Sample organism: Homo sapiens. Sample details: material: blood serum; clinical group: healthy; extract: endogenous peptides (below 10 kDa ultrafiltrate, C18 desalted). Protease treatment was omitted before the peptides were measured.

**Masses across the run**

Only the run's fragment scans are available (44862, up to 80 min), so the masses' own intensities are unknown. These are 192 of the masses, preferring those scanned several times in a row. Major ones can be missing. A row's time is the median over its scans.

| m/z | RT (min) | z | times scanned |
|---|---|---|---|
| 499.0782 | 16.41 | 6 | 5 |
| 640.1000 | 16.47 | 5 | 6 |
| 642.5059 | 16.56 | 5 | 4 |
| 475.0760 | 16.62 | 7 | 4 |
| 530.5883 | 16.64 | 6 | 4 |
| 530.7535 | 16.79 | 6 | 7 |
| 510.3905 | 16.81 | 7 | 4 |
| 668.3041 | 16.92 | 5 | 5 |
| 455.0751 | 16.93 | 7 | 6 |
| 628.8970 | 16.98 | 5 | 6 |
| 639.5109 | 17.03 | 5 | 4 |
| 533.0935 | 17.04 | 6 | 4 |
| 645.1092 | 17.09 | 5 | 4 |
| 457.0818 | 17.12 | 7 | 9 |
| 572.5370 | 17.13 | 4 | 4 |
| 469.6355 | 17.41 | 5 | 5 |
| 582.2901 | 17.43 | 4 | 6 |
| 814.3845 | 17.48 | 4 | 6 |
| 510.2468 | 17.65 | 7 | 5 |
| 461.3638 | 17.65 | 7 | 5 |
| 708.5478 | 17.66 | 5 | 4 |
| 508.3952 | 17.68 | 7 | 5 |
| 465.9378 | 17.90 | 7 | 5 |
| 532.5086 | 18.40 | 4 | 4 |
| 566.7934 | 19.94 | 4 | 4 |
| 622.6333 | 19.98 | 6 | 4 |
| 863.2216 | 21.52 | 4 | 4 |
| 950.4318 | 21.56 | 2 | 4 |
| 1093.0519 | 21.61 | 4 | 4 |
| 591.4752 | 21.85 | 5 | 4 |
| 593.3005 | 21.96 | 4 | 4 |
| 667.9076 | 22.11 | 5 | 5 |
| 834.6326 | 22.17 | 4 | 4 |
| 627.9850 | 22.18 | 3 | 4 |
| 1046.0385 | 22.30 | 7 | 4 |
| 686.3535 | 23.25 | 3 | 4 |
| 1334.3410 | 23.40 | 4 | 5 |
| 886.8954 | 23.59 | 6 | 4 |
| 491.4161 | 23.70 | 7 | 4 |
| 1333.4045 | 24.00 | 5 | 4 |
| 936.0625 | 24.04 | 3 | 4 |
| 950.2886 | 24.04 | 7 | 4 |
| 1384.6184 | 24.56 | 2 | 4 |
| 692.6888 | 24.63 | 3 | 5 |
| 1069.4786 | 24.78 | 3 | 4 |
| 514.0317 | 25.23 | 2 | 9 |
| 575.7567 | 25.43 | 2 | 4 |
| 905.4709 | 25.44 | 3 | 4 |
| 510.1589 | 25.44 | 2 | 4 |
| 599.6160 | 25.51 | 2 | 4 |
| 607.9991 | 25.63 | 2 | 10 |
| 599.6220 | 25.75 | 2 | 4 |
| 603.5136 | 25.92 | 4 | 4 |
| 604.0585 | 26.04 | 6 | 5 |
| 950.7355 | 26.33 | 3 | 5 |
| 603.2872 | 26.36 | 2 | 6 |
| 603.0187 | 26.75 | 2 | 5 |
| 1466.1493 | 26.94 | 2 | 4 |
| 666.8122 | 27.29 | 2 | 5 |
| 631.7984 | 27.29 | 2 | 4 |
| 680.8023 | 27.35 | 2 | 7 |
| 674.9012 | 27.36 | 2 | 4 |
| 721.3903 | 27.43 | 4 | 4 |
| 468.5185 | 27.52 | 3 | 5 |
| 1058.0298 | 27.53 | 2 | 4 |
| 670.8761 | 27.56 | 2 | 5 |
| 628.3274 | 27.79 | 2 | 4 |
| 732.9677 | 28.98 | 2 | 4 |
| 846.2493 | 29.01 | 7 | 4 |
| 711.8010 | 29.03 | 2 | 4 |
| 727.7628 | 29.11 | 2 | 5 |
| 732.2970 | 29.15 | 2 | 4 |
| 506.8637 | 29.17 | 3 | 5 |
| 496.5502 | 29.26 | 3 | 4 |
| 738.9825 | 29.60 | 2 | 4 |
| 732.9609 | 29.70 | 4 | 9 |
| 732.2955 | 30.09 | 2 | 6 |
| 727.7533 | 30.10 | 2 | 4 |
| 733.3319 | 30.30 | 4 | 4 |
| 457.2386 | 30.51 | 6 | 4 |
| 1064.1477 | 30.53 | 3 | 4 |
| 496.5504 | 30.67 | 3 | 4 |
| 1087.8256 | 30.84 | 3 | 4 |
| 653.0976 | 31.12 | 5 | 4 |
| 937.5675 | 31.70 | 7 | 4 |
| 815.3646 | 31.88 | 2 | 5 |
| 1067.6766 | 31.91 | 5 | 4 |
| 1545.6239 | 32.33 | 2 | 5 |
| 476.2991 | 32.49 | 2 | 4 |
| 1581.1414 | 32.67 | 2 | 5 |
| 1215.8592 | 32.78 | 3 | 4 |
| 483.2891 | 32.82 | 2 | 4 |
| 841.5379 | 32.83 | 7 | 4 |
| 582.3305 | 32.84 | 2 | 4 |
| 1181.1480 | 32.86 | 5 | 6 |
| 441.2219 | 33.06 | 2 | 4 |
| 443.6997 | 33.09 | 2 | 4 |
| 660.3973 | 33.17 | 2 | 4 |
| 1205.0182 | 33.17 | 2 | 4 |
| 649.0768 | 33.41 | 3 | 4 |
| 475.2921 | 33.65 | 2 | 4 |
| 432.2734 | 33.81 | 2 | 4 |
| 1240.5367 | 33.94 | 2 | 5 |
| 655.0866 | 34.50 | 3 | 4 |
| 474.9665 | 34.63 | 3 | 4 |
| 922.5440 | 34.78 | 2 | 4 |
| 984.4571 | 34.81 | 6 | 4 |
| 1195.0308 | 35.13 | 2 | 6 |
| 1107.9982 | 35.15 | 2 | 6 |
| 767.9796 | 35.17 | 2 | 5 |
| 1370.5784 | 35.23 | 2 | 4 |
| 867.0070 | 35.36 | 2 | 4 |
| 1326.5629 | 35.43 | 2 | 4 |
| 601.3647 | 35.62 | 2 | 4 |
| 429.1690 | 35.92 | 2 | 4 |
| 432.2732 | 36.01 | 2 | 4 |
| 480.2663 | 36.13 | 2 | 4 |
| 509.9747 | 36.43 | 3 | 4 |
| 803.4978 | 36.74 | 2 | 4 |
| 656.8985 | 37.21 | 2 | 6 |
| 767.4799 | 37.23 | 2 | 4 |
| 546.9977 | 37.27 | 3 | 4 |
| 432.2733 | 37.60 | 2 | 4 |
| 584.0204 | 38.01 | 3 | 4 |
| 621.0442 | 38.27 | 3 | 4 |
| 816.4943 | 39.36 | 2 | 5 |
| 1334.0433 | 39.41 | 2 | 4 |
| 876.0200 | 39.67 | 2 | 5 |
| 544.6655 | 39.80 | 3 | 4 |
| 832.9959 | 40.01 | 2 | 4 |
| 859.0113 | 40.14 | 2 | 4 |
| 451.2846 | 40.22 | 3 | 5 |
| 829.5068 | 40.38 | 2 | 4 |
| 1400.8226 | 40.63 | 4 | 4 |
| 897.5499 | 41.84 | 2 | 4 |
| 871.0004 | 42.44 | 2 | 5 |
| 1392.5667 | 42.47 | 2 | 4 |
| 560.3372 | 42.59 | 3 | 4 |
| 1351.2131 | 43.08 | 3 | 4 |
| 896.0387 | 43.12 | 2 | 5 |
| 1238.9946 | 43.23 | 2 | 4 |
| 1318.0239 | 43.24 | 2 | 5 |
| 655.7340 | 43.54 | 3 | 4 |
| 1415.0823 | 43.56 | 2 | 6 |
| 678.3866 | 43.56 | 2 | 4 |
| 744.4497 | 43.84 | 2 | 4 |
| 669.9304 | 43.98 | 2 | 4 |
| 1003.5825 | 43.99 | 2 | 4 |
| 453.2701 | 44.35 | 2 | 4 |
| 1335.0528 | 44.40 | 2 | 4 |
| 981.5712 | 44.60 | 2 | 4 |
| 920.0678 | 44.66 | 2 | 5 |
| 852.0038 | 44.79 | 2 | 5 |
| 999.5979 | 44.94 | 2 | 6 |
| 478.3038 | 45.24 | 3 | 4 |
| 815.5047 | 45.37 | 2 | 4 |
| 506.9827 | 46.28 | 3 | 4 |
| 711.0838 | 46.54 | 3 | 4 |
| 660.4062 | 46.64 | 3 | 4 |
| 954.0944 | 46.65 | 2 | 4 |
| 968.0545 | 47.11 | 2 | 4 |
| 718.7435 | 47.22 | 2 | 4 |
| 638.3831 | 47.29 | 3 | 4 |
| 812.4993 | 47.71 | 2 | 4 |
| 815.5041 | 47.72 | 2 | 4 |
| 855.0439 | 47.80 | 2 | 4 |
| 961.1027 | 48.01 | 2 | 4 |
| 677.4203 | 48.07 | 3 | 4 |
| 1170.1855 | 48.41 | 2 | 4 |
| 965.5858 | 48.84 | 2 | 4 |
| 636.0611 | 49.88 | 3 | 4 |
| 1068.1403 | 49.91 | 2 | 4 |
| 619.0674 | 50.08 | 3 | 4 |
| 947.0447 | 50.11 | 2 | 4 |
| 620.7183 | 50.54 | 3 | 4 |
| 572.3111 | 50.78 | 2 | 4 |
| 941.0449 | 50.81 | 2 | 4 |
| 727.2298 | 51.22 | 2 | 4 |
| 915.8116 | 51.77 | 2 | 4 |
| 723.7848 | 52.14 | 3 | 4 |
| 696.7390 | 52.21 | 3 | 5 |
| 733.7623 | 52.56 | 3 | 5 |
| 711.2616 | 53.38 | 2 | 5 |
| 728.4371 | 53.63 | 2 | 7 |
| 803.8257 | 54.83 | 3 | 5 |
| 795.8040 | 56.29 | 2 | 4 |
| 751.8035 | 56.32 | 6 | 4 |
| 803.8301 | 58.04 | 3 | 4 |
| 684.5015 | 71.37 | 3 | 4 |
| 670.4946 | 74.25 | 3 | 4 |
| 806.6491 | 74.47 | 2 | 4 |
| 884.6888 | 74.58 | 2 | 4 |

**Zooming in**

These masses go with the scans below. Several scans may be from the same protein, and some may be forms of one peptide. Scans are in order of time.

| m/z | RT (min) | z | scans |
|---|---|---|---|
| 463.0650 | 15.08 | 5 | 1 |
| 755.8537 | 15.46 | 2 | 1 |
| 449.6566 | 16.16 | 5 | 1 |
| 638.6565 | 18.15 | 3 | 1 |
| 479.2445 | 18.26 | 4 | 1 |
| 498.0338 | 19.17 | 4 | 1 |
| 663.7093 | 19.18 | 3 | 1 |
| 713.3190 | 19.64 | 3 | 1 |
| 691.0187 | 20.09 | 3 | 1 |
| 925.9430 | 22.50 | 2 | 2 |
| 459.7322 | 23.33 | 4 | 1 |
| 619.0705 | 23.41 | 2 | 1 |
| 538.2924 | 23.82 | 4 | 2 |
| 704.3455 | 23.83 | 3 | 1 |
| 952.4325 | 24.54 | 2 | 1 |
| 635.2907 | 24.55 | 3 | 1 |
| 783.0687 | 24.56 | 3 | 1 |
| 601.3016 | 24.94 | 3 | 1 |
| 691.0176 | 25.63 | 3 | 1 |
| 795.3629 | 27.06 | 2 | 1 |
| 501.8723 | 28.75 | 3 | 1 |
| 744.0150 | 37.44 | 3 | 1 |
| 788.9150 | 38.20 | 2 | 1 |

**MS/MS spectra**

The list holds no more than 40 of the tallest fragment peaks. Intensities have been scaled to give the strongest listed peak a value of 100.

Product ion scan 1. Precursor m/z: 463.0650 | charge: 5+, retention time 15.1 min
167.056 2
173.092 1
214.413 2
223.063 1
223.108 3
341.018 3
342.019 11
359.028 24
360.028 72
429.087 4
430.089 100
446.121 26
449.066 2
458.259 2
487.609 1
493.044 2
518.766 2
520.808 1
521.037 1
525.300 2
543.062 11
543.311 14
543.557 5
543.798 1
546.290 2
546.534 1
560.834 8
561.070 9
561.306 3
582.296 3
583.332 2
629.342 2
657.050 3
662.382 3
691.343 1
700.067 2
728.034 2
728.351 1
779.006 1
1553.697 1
Peak assignments: nothing assigned
Peptide call: unassigned

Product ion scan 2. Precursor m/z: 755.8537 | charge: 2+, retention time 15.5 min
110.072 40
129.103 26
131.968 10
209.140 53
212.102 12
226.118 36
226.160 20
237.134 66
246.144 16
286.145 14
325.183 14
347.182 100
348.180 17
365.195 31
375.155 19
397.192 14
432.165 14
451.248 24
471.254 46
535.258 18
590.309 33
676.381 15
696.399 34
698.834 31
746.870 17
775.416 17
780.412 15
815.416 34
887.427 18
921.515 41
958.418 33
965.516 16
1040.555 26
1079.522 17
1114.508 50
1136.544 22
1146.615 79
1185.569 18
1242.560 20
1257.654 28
Peak assignments:
m/z 375.155: y4
m/z 432.165: y5
m/z 958.418: y12
m/z 1114.508: y14
m/z 1185.569: y15
m/z 1242.560: y16
m/z 698.834: y18^2
m/z 212.102: b3
m/z 780.412: b10
m/z 1079.522: b15
m/z 1136.544: b16
m/z 535.258: b8-H2O
Peptide call: GGPGGAGVARGGAGGGPSGD (probable)
Source protein: Neurogranin (NRGN, Q92686)

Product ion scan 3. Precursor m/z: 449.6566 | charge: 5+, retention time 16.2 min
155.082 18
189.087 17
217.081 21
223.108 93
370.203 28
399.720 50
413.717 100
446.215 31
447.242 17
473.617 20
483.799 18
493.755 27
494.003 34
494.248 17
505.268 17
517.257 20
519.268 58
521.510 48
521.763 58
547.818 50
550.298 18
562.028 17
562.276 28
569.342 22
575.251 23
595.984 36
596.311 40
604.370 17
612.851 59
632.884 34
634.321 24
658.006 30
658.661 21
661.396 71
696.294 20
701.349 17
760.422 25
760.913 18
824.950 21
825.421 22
Peak assignments:
m/z 483.799: y8^2
m/z 604.370: y10^2
m/z 632.884: y11^2
m/z 661.396: y12^2
m/z 473.617: y13^3
m/z 370.203: b8^2
m/z 413.717: b9^2
m/z 519.268: b12^2
Peptide call: SRARGPGGSPGGLQKRHARVTV (probable)
Source protein: Protein phosphatase 1 regulatory subunit 14A (PPP1R14A, Q96A00)

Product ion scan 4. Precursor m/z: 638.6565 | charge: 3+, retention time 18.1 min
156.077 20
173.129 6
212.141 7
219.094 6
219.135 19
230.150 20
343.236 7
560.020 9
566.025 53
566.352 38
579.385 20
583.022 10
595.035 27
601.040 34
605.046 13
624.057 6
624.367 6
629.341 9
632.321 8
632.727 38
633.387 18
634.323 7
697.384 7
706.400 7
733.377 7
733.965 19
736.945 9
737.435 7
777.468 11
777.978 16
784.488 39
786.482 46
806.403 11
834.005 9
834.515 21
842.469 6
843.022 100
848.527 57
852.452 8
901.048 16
Peak assignments:
m/z 156.077: y1
m/z 852.452: y8
m/z 806.403: y16^2
m/z 632.321: b6
Peptide call: SSKTDLQGSASPSKVEGVH (uncertain)
Source protein: Phosphofurin acidic cluster sorting protein 1 (PACS1, Q6VY07), if the peptide is right

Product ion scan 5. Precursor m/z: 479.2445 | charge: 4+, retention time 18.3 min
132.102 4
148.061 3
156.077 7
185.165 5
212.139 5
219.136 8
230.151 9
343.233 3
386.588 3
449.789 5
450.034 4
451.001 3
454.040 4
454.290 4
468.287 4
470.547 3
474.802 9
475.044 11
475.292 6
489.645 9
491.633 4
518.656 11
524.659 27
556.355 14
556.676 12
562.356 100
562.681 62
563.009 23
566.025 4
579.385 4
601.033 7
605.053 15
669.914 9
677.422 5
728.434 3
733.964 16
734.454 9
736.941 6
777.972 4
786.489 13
Peak assignments:
m/z 156.077: y1
Peptide call: SSKTDLQGSASPSKVEGVH (uncertain)
Source protein: Phosphofurin acidic cluster sorting protein 1 (PACS1, Q6VY07), if the peptide is right

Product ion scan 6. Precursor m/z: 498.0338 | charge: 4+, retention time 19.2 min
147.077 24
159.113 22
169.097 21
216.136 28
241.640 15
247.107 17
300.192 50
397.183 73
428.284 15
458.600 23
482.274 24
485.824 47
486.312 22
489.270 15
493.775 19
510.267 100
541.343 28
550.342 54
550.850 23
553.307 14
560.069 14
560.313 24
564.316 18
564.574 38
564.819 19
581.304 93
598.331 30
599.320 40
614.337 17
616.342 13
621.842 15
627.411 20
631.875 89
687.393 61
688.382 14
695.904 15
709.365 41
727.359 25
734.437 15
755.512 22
Peak assignments:
m/z 300.192: y3
m/z 428.284: y4
m/z 627.411: y6
m/z 755.512: y7
m/z 485.824: y9^2
m/z 550.342: y10^2
m/z 631.875: y11^2
m/z 695.904: y12^2
m/z 599.320: b5
m/z 541.343: y10-H2O^2
m/z 687.393: y12-NH3^2
m/z 397.183: b3-H2O
m/z 510.267: b4-H2O
m/z 581.304: b5-H2O
m/z 709.365: b6-H2O
m/z 493.775: precursor-NH3^4
m/z 169.097: internal PA
Peptide call: EERLAQYESKKAKKPAL (secure)
Source protein: Elongation factor 1-beta (EEF1B2, P24534)

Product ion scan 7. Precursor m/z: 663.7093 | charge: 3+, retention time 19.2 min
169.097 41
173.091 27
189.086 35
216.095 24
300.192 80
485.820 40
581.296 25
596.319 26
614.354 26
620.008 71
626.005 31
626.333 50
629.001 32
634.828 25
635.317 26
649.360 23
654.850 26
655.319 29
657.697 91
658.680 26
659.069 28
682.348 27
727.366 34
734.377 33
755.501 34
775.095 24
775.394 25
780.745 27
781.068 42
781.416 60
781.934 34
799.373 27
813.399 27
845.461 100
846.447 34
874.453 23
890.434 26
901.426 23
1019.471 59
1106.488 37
The same neutral mass as scan 6, at another charge and at about the same time. Recurring here: that scan's y3, y7 and y9^2.
Peak assignments:
m/z 300.192: y3
m/z 755.501: y7
m/z 485.820: y9^2
m/z 727.366: b6
m/z 890.434: b7
m/z 1019.471: b8
m/z 1106.488: b9
m/z 781.416: b13^2
m/z 845.461: b14^2
m/z 581.296: b5-H2O
m/z 657.697: precursor-H2O^3
Peptide call: EERLAQYESKKAKKPAL (probable)
Source protein: Elongation factor 1-beta (EEF1B2, P24534)

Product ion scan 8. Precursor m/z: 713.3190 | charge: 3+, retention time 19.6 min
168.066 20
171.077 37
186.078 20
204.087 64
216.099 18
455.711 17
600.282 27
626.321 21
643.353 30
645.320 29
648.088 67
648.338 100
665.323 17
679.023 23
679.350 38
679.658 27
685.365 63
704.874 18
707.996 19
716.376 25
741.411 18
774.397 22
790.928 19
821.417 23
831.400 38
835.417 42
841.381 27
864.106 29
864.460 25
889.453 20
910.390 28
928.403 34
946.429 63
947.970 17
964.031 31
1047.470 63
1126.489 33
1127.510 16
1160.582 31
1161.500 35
Peak assignments:
m/z 645.320: y5
m/z 716.376: y6
m/z 831.400: y7
m/z 946.429: y8
m/z 1047.470: y9
m/z 841.381: b8
m/z 928.403: b9
m/z 910.390: b9-H2O
m/z 455.711: b9-H2O^2
Peptide call: QGRESPEGSYTDDANQEVR (probable)
Source protein: Formin-binding protein 1-like (FNBP1L, Q5T0N5)

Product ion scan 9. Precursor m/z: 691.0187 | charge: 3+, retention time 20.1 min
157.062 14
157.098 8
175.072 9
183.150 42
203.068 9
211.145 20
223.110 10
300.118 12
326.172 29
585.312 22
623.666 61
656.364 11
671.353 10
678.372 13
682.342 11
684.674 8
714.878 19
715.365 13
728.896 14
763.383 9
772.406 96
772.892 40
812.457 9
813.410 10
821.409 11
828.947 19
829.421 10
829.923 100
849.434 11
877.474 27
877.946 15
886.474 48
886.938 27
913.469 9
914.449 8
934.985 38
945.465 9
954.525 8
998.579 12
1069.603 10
Peak assignments:
m/z 998.579: y9
m/z 1069.603: y10
m/z 678.372: y13^2
m/z 728.896: y14^2
m/z 772.406: y15^2
m/z 829.923: y16^2
m/z 886.474: y17^2
m/z 934.985: y18^2
m/z 623.666: y18^3
m/z 203.068: b2
m/z 300.118: b3
m/z 914.449: b18^2
m/z 821.409: y16-NH3^2
m/z 877.474: y17-H2O^2
m/z 877.946: y17-NH3^2
m/z 175.072: a2
m/z 157.098: internal GV
m/z 183.150: internal PL-CO
m/z 211.145: internal PL
m/z 326.172: internal DPL
Peptide call: SDPLDSTSAQAGEGVQRKKP (probable)
Source protein: Docking protein 1 (DOK1, Q99704)

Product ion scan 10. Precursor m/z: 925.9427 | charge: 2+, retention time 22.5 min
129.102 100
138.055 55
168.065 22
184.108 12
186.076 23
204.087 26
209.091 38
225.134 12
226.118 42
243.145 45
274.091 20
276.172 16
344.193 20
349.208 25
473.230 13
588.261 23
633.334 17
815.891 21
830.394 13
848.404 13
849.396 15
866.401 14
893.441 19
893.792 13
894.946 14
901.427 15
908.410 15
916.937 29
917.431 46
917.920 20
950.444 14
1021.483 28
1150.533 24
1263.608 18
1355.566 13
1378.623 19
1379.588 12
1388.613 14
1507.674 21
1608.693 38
Peak assignments:
m/z 349.208: y3
m/z 633.334: y5
m/z 849.396: y7
m/z 950.444: y8
m/z 1021.483: y9
m/z 1150.533: y10
m/z 1263.608: y11
m/z 1378.623: y12
m/z 1507.674: y13
m/z 243.145: b2
m/z 344.193: b3
m/z 473.230: b4
m/z 588.261: b5
m/z 830.394: b7
m/z 901.427: b8
m/z 815.891: b14^2
m/z 866.401: b15^2
m/z 225.134: b2-H2O
m/z 226.118: b2-NH3
m/z 916.937: precursor-H2O^2
m/z 917.431: precursor-NH3^2
m/z 276.172: internal FK
Peptide call: NKTEDLEATSEHFKTT (secure)
Source protein: Vesicle-associated membrane protein 8 (VAMP8, Q9BV40)

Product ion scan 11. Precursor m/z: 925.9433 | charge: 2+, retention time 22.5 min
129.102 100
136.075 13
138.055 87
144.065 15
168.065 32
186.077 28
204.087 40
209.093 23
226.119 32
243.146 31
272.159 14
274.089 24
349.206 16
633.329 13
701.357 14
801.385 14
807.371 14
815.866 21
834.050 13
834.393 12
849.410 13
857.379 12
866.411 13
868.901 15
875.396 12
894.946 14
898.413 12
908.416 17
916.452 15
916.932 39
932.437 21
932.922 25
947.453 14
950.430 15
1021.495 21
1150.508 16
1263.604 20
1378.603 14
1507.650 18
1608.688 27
Same precursor as scan 10 and at about the same time. The peaks in common include scan 10's b2, b15^2, y3, y5, y7, y9 and y11.
Peak assignments:
m/z 349.206: y3
m/z 633.329: y5
m/z 849.410: y7
m/z 1021.495: y9
m/z 1263.604: y11
m/z 243.146: b2
m/z 701.357: b6
m/z 866.411: b15^2
m/z 932.437: y8-H2O
m/z 226.119: b2-NH3
m/z 807.371: b14-NH3^2
m/z 916.932: precursor-H2O^2
Peptide call: NKTEDLEATSEHFKTT (secure)
Source protein: Vesicle-associated membrane protein 8 (VAMP8, Q9BV40)

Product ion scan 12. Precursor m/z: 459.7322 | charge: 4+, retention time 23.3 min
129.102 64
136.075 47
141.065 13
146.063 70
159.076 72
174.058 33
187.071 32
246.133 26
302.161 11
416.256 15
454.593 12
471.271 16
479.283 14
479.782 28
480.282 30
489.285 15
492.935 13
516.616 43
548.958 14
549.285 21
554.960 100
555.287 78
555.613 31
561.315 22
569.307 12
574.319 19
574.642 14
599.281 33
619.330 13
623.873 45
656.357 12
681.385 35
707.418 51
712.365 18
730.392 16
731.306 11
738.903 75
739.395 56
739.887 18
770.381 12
Peak assignments:
m/z 707.418: y6
m/z 623.873: y11^2
m/z 416.256: y11^3
m/z 681.385: y12^2
m/z 454.593: y12^3
m/z 738.903: y13^2
m/z 492.935: y13^3
m/z 516.616: y14^3
m/z 554.960: y15^3
m/z 174.058: b1
m/z 730.392: y13-NH3^2
m/z 146.063: a1
m/z 159.076: internal DA-CO
m/z 187.071: internal DA
Peptide call: [Acetyl]-MDADDSRAPKGSLRKF (probable)
Source protein: ATP-dependent 6-phosphofructokinase, platelet type (PFKP, Q01813)

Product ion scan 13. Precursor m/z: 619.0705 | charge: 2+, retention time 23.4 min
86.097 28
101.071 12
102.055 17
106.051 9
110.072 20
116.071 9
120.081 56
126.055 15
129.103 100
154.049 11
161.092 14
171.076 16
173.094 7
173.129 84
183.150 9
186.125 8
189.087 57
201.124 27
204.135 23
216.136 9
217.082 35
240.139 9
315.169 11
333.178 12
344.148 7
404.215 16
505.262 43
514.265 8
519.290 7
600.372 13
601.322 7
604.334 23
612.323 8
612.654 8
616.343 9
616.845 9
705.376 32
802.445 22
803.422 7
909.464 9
Peak assignments: nothing assigned
Peptide call: not identified
Part of the spectrum fits: SEETKENEGFTVTAEGK (3+), giving y2 204.135, b2 217.082, y3 333.178, y4 404.215, y5 505.262, y6 604.334, y7 705.376, y9 909.464

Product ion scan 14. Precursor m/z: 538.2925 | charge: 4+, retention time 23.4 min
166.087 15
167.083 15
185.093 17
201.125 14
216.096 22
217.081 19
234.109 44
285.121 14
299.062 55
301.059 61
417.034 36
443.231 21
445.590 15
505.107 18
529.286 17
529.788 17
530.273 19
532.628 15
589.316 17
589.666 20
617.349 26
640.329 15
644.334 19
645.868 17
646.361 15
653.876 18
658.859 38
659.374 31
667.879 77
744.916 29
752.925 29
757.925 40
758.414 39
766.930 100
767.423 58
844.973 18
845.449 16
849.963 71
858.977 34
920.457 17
Peak assignments:
m/z 234.109: y2
m/z 617.349: b12^2
m/z 667.879: b13^2
m/z 445.590: b13^3
m/z 766.930: b15^2
m/z 858.977: b17^2
m/z 216.096: y2-H2O
m/z 217.081: y2-NH3
m/z 659.374: b13-NH3^2
m/z 757.925: b15-H2O^2
m/z 758.414: b15-NH3^2
m/z 849.963: b17-H2O^2
m/z 167.083: internal PS-H2O
m/z 185.093: internal PS
m/z 201.125: internal SL
Peptide call: RPPHGPPRPGALTPTPSLSSQ (probable)
Source protein: Endothelial cell-selective adhesion molecule (ESAM, Q96AP7)

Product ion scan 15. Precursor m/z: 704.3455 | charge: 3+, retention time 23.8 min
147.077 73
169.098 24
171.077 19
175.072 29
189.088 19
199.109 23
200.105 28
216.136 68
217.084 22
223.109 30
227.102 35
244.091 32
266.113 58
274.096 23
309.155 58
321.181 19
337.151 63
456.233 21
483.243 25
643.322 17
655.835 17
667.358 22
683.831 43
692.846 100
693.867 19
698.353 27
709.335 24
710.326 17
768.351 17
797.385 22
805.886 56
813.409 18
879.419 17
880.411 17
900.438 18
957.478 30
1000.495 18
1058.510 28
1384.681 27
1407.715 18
Peak assignments:
m/z 643.322: y6
m/z 813.409: y8
m/z 900.438: y9
m/z 957.478: y10
m/z 1058.510: y11
m/z 1384.681: y15
m/z 692.846: y15^2
m/z 805.886: y17^2
m/z 879.419: y18^2
m/z 274.096: y3-NH3
m/z 683.831: y15-H2O^2
m/z 797.385: y17-NH3^2
m/z 266.113: b3-NH3
m/z 337.151: b4-NH3
m/z 483.243: b5-H2O
m/z 709.335: b7-H2O
m/z 710.326: b7-NH3
m/z 698.353: precursor-H2O^3
m/z 227.102: internal PE
Peptide call: QGPAFPEPGTATGSGIKSHNSA (probable)
Source protein: Docking protein 1 (DOK1, Q99704)

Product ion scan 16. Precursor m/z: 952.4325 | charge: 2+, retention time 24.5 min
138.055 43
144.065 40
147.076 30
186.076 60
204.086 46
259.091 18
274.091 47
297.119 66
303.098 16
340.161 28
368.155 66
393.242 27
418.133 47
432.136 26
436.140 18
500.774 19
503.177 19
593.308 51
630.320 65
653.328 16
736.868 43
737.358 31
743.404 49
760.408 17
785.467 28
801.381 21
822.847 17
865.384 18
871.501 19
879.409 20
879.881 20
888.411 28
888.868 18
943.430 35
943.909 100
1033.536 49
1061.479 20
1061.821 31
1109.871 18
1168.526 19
Peak assignments:
m/z 147.076: y1
m/z 785.467: y6
m/z 593.308: y11^2
m/z 736.868: y14^2
m/z 801.381: y15^2
m/z 303.098: b2
m/z 432.136: b3
m/z 503.177: b4
m/z 822.847: b15^2
m/z 879.409: b16^2
m/z 943.430: precursor-H2O^2
m/z 943.909: precursor-NH3^2
Peptide call: [Acetyl]-MEEASEGGGNDRVRNLQ (probable)
Source protein: Vesicle-associated membrane protein 8 (VAMP8, Q9BV40)

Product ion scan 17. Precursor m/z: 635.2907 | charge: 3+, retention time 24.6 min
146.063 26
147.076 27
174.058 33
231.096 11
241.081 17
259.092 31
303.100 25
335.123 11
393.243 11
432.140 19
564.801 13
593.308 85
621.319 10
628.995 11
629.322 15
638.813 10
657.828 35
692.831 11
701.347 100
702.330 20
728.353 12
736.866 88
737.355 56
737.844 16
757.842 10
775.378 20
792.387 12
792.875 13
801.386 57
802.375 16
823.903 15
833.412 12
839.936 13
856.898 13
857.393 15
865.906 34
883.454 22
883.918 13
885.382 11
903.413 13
Same neutral mass as scan 16, in a different charge state and at about the same time. Shared peaks include that scan's b2, b3, y1, y11^2, y14^2 and y15^2.
Peak assignments:
m/z 147.076: y1
m/z 393.243: y6^2
m/z 564.801: y10^2
m/z 593.308: y11^2
m/z 657.828: y12^2
m/z 701.347: y13^2
m/z 736.866: y14^2
m/z 801.386: y15^2
m/z 865.906: y16^2
m/z 174.058: b1
m/z 303.100: b2
m/z 432.140: b3
m/z 692.831: y13-NH3^2
m/z 728.353: y14-NH3^2
m/z 792.387: y15-H2O^2
m/z 792.875: y15-NH3^2
m/z 856.898: y16-H2O^2
m/z 857.393: y16-NH3^2
m/z 146.063: a1
m/z 231.096: internal EE-CO
m/z 241.081: internal EE-H2O
m/z 259.092: internal EE
Peptide call: [Acetyl]-MEEASEGGGNDRVRNLQ (secure)
Source protein: Vesicle-associated membrane protein 8 (VAMP8, Q9BV40)

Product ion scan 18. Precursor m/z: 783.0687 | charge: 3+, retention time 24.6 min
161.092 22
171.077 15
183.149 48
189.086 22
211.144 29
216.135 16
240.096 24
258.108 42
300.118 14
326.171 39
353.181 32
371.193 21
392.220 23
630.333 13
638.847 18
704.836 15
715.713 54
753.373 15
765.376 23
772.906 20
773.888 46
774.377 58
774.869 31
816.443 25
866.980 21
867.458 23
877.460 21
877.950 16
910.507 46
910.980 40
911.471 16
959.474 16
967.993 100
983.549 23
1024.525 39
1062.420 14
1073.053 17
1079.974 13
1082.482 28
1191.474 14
Compared with scan 9, this peptide measures about 276.15 Da heavier. Recurring here: scan 9's b3. Shifted by that mass, divided by the ion's charge: scan 9's y13^2 to 816.443 (y15^2 here), y14^2 to 866.980 (y16^2 here), y16^2 to 967.993 (y18^2 here), y17^2 to 1024.525 (y19^2 here), y18^2 to 1073.053 (y20^2 here).
Peak assignments:
m/z 392.220: y3
m/z 816.443: y15^2
m/z 866.980: y16^2
m/z 967.993: y18^2
m/z 1024.525: y19^2
m/z 1073.053: y20^2
m/z 715.713: y20^3
m/z 300.118: b3
m/z 959.474: y18-NH3^2
m/z 240.096: internal AGE-H2O
m/z 258.108: internal AGE
m/z 326.171: internal DPL
Peptide call: SDPLDSTSAQAGEGVQRKKPLY (probable)
Source protein: Docking protein 1 (DOK1, Q99704)

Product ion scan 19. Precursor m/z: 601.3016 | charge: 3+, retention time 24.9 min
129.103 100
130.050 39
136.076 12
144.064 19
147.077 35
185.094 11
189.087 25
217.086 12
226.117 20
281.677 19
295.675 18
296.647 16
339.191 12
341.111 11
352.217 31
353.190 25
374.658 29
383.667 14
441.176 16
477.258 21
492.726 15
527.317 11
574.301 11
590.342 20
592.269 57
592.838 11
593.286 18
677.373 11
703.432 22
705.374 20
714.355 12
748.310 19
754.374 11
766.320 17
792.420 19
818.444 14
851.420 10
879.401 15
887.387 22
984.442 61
Peak assignments:
m/z 887.387: y8
m/z 984.442: y9
m/z 492.726: y9^2
m/z 296.647: b5^2
m/z 705.374: b6
m/z 353.190: b6^2
m/z 818.444: b7
m/z 185.094: a2
m/z 677.373: a6
m/z 441.176: internal DHST
m/z 477.258: internal PKNH
m/z 590.342: internal PKNHI
Peptide call: DPKNHILPPMDHSTIS (probable)
Source protein: Calponin-2 (CNN2, Q99439)

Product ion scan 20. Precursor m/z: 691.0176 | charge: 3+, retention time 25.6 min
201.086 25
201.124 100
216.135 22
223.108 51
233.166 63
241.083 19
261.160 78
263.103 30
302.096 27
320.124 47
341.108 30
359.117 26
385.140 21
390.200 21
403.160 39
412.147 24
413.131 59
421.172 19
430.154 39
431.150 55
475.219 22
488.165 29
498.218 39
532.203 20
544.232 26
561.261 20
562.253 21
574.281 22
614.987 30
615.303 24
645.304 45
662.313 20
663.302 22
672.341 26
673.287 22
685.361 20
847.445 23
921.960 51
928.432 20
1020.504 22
Peak assignments:
m/z 475.219: y4
m/z 574.281: y5
m/z 921.960: y16^2
m/z 928.432: b8
m/z 847.445: b15^2
m/z 685.361: y6-NH3
m/z 201.124: a2
Peptide call: DIPSRTEEPSEKKVPLDM (probable)
Source protein: Unconventional myosin-Va (MYO5A, Q9Y4I1)

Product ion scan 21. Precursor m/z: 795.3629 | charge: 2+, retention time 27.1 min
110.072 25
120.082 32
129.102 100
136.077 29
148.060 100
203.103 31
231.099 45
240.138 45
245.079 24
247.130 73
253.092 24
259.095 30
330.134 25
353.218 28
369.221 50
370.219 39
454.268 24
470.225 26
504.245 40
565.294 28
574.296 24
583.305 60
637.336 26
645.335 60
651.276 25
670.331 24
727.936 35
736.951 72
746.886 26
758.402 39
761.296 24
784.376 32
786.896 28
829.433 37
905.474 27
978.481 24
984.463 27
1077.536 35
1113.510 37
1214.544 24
Peak assignments:
m/z 148.060: y1
m/z 247.130: y2
m/z 231.099: b2
m/z 470.225: b5
m/z 583.305: b6
m/z 670.331: b7
m/z 1214.544: b12
m/z 565.294: b6-H2O
m/z 203.103: a2
m/z 353.218: internal PAAL
Peptide call: TEPAALSSQEAEEVE (secure)
Source protein: Linker for activation of T-cells family member 1 (LAT, O43561)

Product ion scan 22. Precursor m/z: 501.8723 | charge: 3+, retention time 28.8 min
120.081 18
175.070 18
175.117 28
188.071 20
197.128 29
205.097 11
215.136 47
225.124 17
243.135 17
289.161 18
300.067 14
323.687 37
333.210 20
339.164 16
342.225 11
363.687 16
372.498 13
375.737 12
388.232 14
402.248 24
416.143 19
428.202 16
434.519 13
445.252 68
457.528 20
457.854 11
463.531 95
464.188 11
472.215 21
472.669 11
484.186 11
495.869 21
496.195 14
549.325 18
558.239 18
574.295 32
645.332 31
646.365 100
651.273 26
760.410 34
Peak assignments: nothing assigned
Peptide call: unknown

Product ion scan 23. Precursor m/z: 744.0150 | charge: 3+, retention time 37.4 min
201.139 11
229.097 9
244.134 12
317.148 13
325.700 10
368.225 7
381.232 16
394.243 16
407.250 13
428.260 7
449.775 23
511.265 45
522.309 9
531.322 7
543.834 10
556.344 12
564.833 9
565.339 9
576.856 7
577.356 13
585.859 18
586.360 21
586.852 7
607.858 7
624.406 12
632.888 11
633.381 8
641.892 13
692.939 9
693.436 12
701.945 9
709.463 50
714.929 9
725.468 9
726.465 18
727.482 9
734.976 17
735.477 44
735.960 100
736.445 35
Peak assignments: nothing assigned
Peptide call: ARVKEEGYELPYNPATDDY (uncertain)
Source protein: Docking protein 1 (DOK1, Q99704), if the peptide is right

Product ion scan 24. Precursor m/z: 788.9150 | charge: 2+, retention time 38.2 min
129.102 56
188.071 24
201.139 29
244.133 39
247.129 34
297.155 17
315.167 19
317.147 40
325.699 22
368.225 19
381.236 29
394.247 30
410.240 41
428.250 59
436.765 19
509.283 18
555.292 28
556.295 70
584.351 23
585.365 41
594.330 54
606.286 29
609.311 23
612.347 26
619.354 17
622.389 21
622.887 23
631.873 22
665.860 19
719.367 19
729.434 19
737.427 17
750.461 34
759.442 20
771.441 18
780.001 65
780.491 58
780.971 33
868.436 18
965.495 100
Peak assignments:
m/z 247.129: y2
m/z 868.436: y8
m/z 965.495: y9
m/z 315.167: b3
m/z 428.250: b4
m/z 609.311: b12^2
m/z 665.860: b13^2
m/z 297.155: b3-H2O
m/z 410.240: b4-H2O
m/z 594.330: b6-H2O
m/z 606.286: internal PPGPQE
Peptide call: EGKLPSPPGPQELLD (probable)
Source protein: Docking protein 1 (DOK1, Q99704)

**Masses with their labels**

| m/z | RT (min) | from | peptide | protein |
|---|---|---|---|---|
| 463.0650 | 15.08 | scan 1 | unknown | - |
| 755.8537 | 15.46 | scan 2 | GGPGGAGVARGGAGGGPSGD | NRGN |
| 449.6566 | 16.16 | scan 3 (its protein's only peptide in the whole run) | SRARGPGGSPGGLQKRHARVTV | PPP1R14A (rests on one peptide) |
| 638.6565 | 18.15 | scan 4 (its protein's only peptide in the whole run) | SSKTDLQGSASPSKVEGVH (uncertain) | PACS1, if the peptide is right (rests on one peptide) |
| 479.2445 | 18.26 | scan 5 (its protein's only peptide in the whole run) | SSKTDLQGSASPSKVEGVH (only a guess) | PACS1, if the peptide is right (rests on one peptide) |
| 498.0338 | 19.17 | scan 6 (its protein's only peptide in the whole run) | EERLAQYESKKAKKPAL | EEF1B2 (rests on one peptide) |
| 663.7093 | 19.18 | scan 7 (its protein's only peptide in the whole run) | EERLAQYESKKAKKPAL | EEF1B2 (rests on one peptide) |
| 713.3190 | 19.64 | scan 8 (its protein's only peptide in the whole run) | QGRESPEGSYTDDANQEVR | FNBP1L (rests on one peptide) |
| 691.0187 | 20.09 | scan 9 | SDPLDSTSAQAGEGVQRKKP | DOK1 |
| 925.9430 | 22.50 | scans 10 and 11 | NKTEDLEATSEHFKTT | VAMP8 |
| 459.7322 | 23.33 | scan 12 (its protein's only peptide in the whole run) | [Acetyl]-MDADDSRAPKGSLRKF | PFKP (rests on one peptide) |
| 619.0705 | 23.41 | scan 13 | unknown | - |
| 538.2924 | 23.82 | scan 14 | RPPHGPPRPGALTPTPSLSSQ | ESAM |
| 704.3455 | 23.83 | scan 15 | QGPAFPEPGTATGSGIKSHNSA | DOK1 |
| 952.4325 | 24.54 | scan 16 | [Acetyl]-MEEASEGGGNDRVRNLQ | VAMP8 |
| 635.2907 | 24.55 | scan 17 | [Acetyl]-MEEASEGGGNDRVRNLQ | VAMP8 |
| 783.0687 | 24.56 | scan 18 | SDPLDSTSAQAGEGVQRKKPLY | DOK1 |
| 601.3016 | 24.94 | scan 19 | DPKNHILPPMDHSTIS | CNN2 |
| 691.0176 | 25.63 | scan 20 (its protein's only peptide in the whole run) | DIPSRTEEPSEKKVPLDM | MYO5A (rests on one peptide) |
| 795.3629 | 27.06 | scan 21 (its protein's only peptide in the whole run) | TEPAALSSQEAEEVE | LAT (rests on one peptide) |
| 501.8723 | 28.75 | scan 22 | unknown | - |
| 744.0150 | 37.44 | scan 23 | ARVKEEGYELPYNPATDDY (uncertain) | DOK1, if the peptide is right |
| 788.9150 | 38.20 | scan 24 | EGKLPSPPGPQELLD | DOK1 |

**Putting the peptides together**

- Scans 9, 15, 18 and 24: 4 peptides of Docking protein 1 (DOK1, Q99704). These scans cover residues 276-290, 316-337 and 426-447 of its 481 residues. Scan 23 may belong here too.
- Scans 10, 11, 16 and 17: 2 peptides of Vesicle-associated membrane protein 8 (VAMP8, Q9BV40). These scans cover residues 1-17 and 46-61 of its 100 residues.